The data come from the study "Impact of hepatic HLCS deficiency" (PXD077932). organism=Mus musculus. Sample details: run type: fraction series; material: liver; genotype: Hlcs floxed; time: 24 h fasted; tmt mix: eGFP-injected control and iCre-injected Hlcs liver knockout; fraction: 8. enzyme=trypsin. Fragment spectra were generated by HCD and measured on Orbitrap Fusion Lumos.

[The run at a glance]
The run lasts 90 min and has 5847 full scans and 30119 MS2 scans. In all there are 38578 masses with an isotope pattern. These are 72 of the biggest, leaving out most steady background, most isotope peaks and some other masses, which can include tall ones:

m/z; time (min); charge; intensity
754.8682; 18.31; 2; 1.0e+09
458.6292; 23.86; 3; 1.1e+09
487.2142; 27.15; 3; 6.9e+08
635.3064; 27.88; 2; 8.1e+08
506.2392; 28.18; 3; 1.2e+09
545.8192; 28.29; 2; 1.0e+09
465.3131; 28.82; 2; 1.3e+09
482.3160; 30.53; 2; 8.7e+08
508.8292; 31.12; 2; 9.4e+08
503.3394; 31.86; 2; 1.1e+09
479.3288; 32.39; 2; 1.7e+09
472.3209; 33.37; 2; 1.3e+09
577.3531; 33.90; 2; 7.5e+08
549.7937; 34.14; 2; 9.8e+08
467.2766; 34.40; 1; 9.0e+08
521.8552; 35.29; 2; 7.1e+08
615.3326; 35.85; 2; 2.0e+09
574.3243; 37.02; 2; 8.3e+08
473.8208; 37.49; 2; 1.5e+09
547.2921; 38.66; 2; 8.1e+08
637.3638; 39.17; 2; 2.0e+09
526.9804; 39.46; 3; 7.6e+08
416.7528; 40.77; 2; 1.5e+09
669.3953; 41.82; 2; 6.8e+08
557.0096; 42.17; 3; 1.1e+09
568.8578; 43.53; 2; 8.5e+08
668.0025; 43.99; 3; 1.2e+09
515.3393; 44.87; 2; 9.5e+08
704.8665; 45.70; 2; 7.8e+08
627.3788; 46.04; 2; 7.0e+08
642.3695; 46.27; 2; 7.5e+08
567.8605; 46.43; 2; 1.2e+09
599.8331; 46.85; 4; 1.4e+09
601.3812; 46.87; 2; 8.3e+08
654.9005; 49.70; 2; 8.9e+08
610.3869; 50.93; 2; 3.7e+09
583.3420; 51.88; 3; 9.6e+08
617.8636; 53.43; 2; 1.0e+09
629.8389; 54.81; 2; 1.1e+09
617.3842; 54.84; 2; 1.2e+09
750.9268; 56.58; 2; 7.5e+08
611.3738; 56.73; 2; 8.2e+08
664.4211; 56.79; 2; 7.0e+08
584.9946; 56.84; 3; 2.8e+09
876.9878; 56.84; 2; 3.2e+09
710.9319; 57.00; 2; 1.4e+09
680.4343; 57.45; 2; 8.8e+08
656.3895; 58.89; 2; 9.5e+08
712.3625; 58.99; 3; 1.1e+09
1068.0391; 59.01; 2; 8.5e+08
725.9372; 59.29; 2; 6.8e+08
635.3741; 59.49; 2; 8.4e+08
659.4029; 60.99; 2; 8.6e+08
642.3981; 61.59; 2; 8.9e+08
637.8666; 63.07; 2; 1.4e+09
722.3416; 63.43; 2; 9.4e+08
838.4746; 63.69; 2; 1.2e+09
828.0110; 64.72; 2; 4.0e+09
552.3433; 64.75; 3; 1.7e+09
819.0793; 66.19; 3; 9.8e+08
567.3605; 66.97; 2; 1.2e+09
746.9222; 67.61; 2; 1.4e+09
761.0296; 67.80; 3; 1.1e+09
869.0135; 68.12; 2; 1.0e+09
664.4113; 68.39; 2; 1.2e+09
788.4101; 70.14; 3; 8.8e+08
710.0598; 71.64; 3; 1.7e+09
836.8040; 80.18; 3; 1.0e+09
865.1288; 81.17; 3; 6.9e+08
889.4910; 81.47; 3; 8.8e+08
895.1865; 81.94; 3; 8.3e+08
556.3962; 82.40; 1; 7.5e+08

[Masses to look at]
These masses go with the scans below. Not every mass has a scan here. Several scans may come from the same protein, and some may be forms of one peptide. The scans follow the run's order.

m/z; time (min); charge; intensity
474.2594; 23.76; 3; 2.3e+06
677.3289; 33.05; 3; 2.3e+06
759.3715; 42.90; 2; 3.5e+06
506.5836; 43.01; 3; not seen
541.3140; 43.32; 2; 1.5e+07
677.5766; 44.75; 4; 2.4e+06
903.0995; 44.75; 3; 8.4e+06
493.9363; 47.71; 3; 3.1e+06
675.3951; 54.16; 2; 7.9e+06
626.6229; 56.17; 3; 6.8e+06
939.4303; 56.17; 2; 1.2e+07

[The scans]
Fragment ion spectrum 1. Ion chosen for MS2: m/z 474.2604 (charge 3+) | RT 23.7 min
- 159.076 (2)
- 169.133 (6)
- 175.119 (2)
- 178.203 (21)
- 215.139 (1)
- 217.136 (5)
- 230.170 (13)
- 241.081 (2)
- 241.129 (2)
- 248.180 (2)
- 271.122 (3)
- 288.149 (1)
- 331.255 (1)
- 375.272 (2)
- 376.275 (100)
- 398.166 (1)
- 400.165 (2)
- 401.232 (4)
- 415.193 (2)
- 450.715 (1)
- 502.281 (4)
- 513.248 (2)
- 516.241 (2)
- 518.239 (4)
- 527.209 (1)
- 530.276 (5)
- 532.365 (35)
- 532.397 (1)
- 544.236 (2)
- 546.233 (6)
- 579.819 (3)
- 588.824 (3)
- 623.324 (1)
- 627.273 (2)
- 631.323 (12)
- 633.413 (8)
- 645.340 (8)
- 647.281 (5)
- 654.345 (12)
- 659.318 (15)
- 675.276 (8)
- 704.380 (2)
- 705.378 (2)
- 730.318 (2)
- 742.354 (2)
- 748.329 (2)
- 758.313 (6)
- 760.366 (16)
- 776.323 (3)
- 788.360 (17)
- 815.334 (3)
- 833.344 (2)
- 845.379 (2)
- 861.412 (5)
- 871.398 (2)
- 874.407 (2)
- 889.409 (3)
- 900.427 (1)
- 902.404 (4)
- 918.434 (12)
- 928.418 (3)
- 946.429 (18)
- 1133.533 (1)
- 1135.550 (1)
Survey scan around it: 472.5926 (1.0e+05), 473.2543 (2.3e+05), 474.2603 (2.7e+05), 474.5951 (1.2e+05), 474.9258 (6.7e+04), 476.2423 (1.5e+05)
What it could be:
- IMREEETGVK(+229.16) 99%
Ion assignments: y1 = 376.275 | y3 = 532.365 | y4 = 633.413 | y8(2+) = 588.824 | y9(2+) = 654.345 | b3 = 401.232 | b4 = 530.276 | b5 = 659.318 | b6 = 788.360 | b7 = 889.409 | b8 = 946.429 | y8-H2O(2+) = 579.819 | y9-H2O(2+) = 645.340 | b4-NH3 = 513.248 | b7-H2O = 871.398 | b8-H2O = 928.418 | a2 = 217.136 | a4 = 502.281 | a5 = 631.323 | a6 = 760.366 | a7 = 861.412 | a8 = 918.434 | int TG = 159.076 | int MR = 288.149 | int REE = 415.193 | int REEE = 544.236 | int MREE = 546.233 | tag ion = 230.170

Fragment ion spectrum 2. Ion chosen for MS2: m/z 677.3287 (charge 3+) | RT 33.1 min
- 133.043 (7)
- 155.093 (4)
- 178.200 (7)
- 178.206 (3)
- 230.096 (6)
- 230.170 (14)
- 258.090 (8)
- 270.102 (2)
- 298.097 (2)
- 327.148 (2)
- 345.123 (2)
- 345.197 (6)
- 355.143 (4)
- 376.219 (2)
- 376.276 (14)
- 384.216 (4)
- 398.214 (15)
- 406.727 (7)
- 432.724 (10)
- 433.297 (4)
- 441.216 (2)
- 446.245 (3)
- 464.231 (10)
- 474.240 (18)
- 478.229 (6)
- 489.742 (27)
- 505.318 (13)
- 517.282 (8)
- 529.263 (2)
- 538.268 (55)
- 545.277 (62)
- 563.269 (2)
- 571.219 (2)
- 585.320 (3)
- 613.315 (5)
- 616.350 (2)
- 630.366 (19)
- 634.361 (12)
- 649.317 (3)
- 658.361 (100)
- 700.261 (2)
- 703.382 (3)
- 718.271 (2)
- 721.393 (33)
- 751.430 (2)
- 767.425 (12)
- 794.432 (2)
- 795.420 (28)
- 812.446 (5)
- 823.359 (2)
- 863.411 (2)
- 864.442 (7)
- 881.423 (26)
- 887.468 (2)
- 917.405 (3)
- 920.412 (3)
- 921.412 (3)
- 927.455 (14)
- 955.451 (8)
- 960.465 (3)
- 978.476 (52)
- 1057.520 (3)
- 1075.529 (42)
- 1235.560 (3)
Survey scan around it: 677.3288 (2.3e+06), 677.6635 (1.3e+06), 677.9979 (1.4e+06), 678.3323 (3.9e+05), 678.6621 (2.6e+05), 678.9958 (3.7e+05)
What it could be:
- (+229.16)-DEAIHC(+57.02)PPC(+57.02)SEEK(+229.16) 99%
Ion assignments: y1 = 376.276 | y2 = 505.318 | y3 = 634.361 | y4 = 721.393 | y5 = 881.423 | y5(2+) = 441.216 | y6 = 978.476 | y6(2+) = 489.742 | y7 = 1075.529 | y7(2+) = 538.268 | y8 = 1235.560 | b1 = 345.197 | b2 = 474.240 | b3 = 545.277 | b4 = 658.361 | b5 = 795.420 | b5(2+) = 398.214 | b6 = 955.451 | b6(2+) = 478.229 | y3-H2O = 616.350 | y4-H2O = 703.382 | y5-H2O = 863.411 | y6-H2O = 960.465 | y7-H2O = 1057.520 | y7-H2O(2+) = 529.263 | a2 = 446.245 | a3 = 517.282 | a4 = 630.366 | a5 = 767.425 | a6 = 927.455 | int C(+57.02)P-CO = 230.096 | int C(+57.02)P = 258.090 | int HC(+57.02)-CO = 270.102 | int HC(+57.02) = 298.097 | int PC(+57.02)S = 345.123 | int C(+57.02)PP = 355.143 | int PPC(+57.02)SE = 571.219 | int PPC(+57.02)SEE = 700.261 | Imm-C(cam) = 133.043 | tag ion = 230.170

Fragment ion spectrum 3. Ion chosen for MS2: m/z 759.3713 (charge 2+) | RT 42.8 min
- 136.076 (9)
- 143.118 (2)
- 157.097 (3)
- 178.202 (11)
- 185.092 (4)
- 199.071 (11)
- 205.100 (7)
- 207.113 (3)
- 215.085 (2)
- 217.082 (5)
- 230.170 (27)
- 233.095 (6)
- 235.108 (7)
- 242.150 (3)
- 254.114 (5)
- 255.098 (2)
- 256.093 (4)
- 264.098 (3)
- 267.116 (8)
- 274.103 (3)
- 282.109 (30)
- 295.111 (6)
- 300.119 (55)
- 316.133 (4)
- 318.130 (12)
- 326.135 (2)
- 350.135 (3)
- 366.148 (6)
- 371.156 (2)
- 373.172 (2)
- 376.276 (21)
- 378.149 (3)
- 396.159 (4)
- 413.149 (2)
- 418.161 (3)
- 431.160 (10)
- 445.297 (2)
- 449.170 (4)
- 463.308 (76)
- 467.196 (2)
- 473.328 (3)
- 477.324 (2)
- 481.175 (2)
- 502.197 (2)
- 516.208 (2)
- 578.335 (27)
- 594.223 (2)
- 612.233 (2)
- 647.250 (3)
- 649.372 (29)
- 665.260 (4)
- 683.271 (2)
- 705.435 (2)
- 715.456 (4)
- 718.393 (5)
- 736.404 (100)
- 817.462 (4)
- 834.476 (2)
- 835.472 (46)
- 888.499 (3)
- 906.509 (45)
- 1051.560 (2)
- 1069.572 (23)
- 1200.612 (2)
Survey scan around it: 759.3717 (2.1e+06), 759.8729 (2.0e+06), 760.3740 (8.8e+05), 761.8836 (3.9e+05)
What it could be:
- DTTMYAVSADSK(+229.16) 99%
Ion assignments: y1 = 376.276 | y2 = 463.308 | y3 = 578.335 | y4 = 649.372 | y5 = 736.404 | y6 = 835.472 | y7 = 906.509 | y8 = 1069.572 | y9 = 1200.612 | b2 = 217.082 | b3 = 318.130 | b4 = 449.170 | b5 = 612.233 | b6 = 683.271 | y2-H2O = 445.297 | y5-H2O = 718.393 | y6-H2O = 817.462 | y7-H2O = 888.499 | y8-H2O = 1051.560 | b2-H2O = 199.071 | b3-H2O = 300.119 | b4-H2O = 431.160 | b5-H2O = 594.223 | b6-H2O = 665.260 | int TM-CO = 205.100 | int YA-CO = 207.113 | int TM-H2O = 215.085 | int TM = 233.095 | int YA = 235.108 | int SAD-H2O = 256.093 | int MY-CO = 267.116 | int SAD = 274.103 | int MY = 295.111 | int MYA = 366.148 | int VSAD = 373.172 | int TMY-H2O = 378.149 | int TMY = 396.159 | int TMYA = 467.196 | Imm-Y = 136.076 | tag ion = 230.170

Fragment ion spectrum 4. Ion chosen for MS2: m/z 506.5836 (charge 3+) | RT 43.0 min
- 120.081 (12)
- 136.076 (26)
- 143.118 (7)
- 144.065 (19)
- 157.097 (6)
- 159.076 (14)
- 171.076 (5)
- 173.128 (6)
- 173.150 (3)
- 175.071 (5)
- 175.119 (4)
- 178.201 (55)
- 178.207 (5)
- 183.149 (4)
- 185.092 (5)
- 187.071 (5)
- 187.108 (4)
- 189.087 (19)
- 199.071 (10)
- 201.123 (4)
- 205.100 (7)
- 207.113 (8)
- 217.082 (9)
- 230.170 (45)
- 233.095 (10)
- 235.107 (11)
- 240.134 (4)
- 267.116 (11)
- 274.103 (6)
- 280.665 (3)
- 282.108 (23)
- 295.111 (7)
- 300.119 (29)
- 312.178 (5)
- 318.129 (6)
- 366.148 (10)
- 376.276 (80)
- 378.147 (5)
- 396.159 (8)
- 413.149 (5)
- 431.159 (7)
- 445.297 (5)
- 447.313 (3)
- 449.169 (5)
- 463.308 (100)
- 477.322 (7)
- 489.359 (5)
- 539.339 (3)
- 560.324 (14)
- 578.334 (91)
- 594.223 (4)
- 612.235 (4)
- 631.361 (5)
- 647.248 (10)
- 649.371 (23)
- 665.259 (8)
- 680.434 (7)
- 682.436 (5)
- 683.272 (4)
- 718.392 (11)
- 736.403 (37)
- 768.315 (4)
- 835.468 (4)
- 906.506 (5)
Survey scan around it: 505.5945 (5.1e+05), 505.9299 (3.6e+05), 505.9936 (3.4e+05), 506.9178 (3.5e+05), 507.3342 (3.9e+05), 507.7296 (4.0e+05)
The same neutral mass as scan 3, in a different charge state and at about the same time. The peaks in common include that scan's b6, y1, y2, y3, y4, y5, y6 and y7.
What it could be:
- DTTMYAVSADSK(+229.16) 99%
Ion assignments: y1 = 376.276 | y2 = 463.308 | y3 = 578.334 | y4 = 649.371 | y5 = 736.403 | y6 = 835.468 | y7 = 906.506 | b2 = 217.082 | b3 = 318.129 | b4 = 449.169 | b5 = 612.235 | b6 = 683.272 | y2-H2O = 445.297 | y3-H2O = 560.324 | y3-H2O(2+) = 280.665 | y4-H2O = 631.361 | y5-H2O = 718.392 | b2-H2O = 199.071 | b3-H2O = 300.119 | b4-H2O = 431.159 | b5-H2O = 594.223 | b6-H2O = 665.259 | a2 = 189.087 | int SA = 159.076 | int AD = 187.071 | int VS = 187.108 | int TM-CO = 205.100 | int YA-CO = 207.113 | int TM = 233.095 | int YA = 235.107 | int MY-CO = 267.116 | int SAD = 274.103 | int MY = 295.111 | int MYA = 366.148 | int TMY-H2O = 378.147 | int TMY = 396.159 | Imm-Y = 136.076 | tag ion = 230.170

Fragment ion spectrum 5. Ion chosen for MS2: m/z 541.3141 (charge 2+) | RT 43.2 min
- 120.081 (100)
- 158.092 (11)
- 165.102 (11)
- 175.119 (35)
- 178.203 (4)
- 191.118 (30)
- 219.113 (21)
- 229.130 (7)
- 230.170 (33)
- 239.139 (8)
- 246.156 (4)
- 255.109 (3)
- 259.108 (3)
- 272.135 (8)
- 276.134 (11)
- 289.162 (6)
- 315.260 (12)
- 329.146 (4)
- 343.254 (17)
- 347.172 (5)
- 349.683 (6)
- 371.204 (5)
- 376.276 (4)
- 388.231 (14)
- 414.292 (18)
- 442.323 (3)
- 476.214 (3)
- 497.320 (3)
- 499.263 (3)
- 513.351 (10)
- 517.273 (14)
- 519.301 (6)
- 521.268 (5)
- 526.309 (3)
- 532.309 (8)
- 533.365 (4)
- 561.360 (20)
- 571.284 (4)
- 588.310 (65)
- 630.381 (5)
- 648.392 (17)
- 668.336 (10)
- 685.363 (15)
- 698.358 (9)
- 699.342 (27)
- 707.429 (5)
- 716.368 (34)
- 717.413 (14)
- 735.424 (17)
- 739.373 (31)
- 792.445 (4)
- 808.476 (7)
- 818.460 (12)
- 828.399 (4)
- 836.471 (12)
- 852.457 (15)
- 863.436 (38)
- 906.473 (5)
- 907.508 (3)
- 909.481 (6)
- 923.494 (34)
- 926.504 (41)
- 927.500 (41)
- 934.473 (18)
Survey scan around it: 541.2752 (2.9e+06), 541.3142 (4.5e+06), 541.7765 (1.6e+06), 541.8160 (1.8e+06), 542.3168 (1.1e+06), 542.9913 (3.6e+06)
What it could be:
- (+229.16)-LAFSSTAR 99%
Ion assignments: y1 = 175.119 | y2 = 246.156 | y5 = 521.268 | y6 = 668.336 | y7 = 739.373 | b1 = 343.254 | b2 = 414.292 | b3 = 561.360 | b4 = 648.392 | b5 = 735.424 | b6 = 836.471 | b7 = 907.508 | y1-NH3 = 158.092 | y2-NH3 = 229.130 | b4-H2O = 630.381 | b5-H2O = 717.413 | b6-H2O = 818.460 | a1 = 315.260 | a3 = 533.365 | a5 = 707.429 | a6 = 808.476 | prec-H2O(2+) = 532.309 | Imm-F = 120.081 | tag ion = 230.170

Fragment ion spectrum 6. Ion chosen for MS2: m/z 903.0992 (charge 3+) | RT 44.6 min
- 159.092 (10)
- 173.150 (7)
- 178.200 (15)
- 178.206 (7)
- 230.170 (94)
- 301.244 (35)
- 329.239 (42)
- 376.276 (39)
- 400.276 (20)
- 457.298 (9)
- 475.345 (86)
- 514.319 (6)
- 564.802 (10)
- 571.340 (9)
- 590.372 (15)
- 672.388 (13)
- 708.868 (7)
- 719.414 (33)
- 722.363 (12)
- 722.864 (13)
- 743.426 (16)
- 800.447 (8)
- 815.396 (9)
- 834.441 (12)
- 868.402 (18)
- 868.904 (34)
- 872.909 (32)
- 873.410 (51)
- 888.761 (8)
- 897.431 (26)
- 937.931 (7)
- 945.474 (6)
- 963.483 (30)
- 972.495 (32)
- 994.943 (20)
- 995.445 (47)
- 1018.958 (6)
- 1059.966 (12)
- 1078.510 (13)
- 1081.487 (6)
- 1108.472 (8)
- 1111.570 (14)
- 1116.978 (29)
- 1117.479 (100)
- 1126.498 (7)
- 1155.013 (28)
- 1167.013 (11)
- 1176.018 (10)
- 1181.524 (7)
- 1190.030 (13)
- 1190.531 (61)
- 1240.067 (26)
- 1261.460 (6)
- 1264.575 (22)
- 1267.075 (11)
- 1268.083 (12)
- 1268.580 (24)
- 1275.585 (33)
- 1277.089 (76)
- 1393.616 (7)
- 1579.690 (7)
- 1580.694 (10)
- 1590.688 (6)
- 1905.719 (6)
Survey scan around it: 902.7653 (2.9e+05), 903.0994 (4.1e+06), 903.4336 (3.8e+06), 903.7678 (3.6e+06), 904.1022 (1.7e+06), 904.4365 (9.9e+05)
What it could be:
- (+229.16)-VAGGGTAGGDRWEGEDEDEDVK(+229.16) 99%
Ion assignments: y1 = 376.276 | y2 = 475.345 | y3 = 590.372 | y4 = 719.414 | y5 = 834.441 | y6 = 963.483 | y7 = 1078.510 | y9 = 1264.575 | y10 = 1393.616 | y11 = 1579.690 | y12(2+) = 868.402 | y21(2+) = 1190.030 | b1 = 329.239 | b2 = 400.276 | b3 = 457.298 | b4 = 514.319 | b5 = 571.340 | b6 = 672.388 | b7 = 743.426 | b8 = 800.447 | b10 = 972.495 | b11(2+) = 564.802 | b13(2+) = 722.363 | b15(2+) = 815.396 | b16(2+) = 872.909 | b18(2+) = 994.943 | b20(2+) = 1116.978 | y6-H2O = 945.474 | y8-NH3 = 1190.531 | y17-H2O(2+) = 1059.966 | y19-NH3(2+) = 1117.479 | y21-NH3(2+) = 1181.524 | b11-NH3 = 1111.570 | b20-NH3(2+) = 1108.472 | a1 = 301.244 | prec-NH3(3+) = 897.431 | Imm-W = 159.092 | tag ion = 230.170 | b13(2+) isotope = 722.864 | y12(2+) isotope = 868.904 | b16(2+) isotope = 873.410 | b18(2+) isotope = 995.445 | y11 isotope = 1580.694

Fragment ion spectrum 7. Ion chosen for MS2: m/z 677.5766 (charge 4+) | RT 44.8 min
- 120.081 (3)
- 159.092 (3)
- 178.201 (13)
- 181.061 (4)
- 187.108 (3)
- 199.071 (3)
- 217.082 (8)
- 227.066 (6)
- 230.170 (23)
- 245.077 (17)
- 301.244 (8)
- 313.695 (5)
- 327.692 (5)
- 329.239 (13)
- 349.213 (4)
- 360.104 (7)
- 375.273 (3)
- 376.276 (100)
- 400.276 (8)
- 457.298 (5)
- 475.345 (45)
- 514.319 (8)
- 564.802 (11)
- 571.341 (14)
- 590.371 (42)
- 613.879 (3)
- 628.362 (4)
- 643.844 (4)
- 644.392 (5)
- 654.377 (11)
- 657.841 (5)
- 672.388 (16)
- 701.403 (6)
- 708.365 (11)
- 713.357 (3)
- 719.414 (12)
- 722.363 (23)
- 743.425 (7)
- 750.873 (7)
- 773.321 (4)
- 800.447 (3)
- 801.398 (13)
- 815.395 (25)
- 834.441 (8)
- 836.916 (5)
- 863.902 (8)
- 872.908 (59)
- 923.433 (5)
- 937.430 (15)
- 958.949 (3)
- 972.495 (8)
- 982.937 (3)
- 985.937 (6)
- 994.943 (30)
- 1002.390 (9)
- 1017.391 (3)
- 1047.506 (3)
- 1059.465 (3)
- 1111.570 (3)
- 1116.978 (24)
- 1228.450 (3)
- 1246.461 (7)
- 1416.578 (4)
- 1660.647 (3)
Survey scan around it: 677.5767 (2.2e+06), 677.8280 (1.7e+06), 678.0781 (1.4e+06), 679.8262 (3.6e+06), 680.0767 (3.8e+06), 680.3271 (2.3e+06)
Same neutral mass as scan 6, in a different charge state and at about the same time. The peaks in common include scan 6's b16(2+), b18(2+), b20(2+), y1, y2, y3, y4 and y5.
What it could be:
- (+229.16)-VAGGGTAGGDRWEGEDEDEDVK(+229.16) 99%
Ion assignments: y1 = 376.276 | y2 = 475.345 | y3 = 590.371 | y4 = 719.414 | y5 = 834.441 | y15(2+) = 982.937 | b1 = 329.239 | b2 = 400.276 | b3 = 457.298 | b4 = 514.319 | b5 = 571.341 | b6 = 672.388 | b7 = 743.425 | b8 = 800.447 | b10 = 972.495 | b11(2+) = 564.802 | b12(2+) = 657.841 | b13(2+) = 722.363 | b14(2+) = 750.873 | b15(2+) = 815.395 | b16(2+) = 872.908 | b17(2+) = 937.430 | b18(2+) = 994.943 | b19(2+) = 1059.465 | b20(2+) = 1116.978 | y4-H2O = 701.403 | b6-H2O = 654.377 | b11-NH3 = 1111.570 | b13-H2O(2+) = 713.357 | b16-H2O(2+) = 863.902 | b18-H2O(2+) = 985.937 | a1 = 301.244 | a6 = 644.392 | int ED-CO = 217.082 | int ED-H2O = 227.066 | int ED = 245.077 | int DED = 360.104 | Imm-W = 159.092 | tag ion = 230.170

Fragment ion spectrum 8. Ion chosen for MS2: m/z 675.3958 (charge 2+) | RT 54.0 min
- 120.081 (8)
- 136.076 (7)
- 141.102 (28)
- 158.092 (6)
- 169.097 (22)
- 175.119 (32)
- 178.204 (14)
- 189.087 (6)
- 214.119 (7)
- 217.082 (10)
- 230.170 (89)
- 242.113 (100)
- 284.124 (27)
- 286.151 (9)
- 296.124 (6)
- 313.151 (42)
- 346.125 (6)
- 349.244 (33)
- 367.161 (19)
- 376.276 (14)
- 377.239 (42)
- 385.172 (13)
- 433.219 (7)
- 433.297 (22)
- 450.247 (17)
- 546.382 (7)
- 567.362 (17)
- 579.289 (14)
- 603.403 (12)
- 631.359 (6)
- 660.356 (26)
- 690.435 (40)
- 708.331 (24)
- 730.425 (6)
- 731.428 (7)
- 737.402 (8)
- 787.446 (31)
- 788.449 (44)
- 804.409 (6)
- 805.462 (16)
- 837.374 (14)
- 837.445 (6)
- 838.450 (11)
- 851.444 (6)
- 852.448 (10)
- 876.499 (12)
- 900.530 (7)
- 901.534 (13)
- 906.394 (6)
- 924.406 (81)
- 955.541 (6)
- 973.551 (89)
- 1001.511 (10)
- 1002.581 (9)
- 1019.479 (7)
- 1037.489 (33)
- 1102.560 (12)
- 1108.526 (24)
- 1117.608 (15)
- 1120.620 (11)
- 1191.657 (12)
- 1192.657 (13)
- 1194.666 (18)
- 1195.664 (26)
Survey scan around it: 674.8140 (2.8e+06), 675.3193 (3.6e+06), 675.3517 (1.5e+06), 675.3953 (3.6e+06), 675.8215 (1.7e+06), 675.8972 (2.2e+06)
What it could be:
- (+229.16)-FPADSGLGK(+229.16) 99%
Ion assignments: y1 = 376.276 | y2 = 433.297 | y3 = 546.382 | y4 = 603.403 | y5 = 690.435 | y6 = 805.462 | y7 = 876.499 | y8 = 973.551 | b1 = 377.239 | b4 = 660.356 | b6 = 804.409 | y6-H2O = 787.446 | y8-H2O = 955.541 | a1 = 349.244 | int PAD = 284.124 | Imm-F = 120.081 | tag ion = 230.170

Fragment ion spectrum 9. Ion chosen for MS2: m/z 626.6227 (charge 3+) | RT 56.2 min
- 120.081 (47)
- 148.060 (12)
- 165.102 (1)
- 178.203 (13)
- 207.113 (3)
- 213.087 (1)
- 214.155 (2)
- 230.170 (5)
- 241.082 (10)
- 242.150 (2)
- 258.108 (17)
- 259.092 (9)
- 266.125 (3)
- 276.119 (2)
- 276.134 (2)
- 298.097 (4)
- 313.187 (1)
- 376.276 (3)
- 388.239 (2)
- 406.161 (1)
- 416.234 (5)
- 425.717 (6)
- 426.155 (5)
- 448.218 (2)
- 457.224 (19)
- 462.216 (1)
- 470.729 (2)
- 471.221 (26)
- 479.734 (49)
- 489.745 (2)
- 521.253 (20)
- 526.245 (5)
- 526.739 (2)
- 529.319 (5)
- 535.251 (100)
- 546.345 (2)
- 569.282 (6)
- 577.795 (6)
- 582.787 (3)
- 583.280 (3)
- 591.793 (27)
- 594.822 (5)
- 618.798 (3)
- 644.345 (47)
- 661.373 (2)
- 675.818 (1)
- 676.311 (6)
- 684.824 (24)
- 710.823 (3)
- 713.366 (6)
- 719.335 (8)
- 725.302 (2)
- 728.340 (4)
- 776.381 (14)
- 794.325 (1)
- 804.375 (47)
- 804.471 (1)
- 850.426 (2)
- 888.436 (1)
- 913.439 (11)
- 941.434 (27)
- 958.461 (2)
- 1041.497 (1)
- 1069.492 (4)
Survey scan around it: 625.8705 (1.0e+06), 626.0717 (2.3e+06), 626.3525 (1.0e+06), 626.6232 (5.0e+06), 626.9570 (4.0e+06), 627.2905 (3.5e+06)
What it could be:
- (+229.16)-GELDC(+57.02)HQLADSFQE 99%
Ion assignments: y1 = 148.060 | y2 = 276.119 | b2 = 416.234 | b3 = 529.319 | b4 = 644.345 | b5 = 804.375 | b6 = 941.434 | b6(2+) = 471.221 | b7 = 1069.492 | b7(2+) = 535.251 | b8(2+) = 591.793 | b10(2+) = 684.824 | b11(2+) = 728.340 | y2-H2O = 258.108 | y2-NH3 = 259.092 | y3-NH3 = 406.161 | b6-H2O(2+) = 462.216 | b7-H2O(2+) = 526.245 | b7-NH3(2+) = 526.739 | b8-H2O(2+) = 582.787 | b8-NH3(2+) = 583.280 | b9-NH3(2+) = 618.798 | b10-H2O(2+) = 675.818 | b10-NH3(2+) = 676.311 | b11-H2O(2+) = 719.335 | a2 = 388.239 | a5 = 776.381 | a6 = 913.439 | a7 = 1041.497 | int QL-CO = 214.155 | int QL = 242.150 | int HQ = 266.125 | int FQ = 276.134 | int C(+57.02)H = 298.097 | int QLA = 313.187 | int C(+57.02)HQ = 426.155 | Imm-F = 120.081 | tag ion = 230.170

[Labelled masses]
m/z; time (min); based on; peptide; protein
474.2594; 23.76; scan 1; IMREEETGVK(+229.16); Ifi204
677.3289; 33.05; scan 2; (+229.16)-DEAIHC(+57.02)PPC(+57.02)SEEK(+229.16); Igfbp4
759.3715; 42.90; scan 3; DTTMYAVSADSK(+229.16); Pmpca
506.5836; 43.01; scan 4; DTTMYAVSADSK(+229.16); Pmpca
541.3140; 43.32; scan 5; (+229.16)-LAFSSTAR; Pmpca
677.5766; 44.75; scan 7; (+229.16)-VAGGGTAGGDRWEGEDEDEDVK(+229.16); Eif3j1 (or a close relative)
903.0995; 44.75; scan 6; (+229.16)-VAGGGTAGGDRWEGEDEDEDVK(+229.16); Eif3j1 (or a close relative)
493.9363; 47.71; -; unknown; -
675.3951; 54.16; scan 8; (+229.16)-FPADSGLGK(+229.16); Ifi204 (or a close relative)
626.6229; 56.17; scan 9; (+229.16)-GELDC(+57.02)HQLADSFQE; Igfbp4
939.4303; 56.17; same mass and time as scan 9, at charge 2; (+229.16)-GELDC(+57.02)HQLADSFQE; Igfbp4

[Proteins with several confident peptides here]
- Scans 1 and 8: 2 peptides of Interferon-activable protein 204 (Ifi204, P0DOV2). These scans cover residues 56-64 and 158-167 of its 619 residues. 1 of the peptides could also come from a close relative.
- Scans 2 and 9: 2 peptides of Insulin-like growth factor-binding protein 4 (Igfbp4, P47879). These scans cover residues 22-34 and 241-254 of its 254 residues.
- Scans 3, 4 and 5: 2 peptides of Mitochondrial-processing peptidase subunit alpha (Pmpca, Q9DC61). These scans cover residues 114-121 and 146-157 of its 524 residues.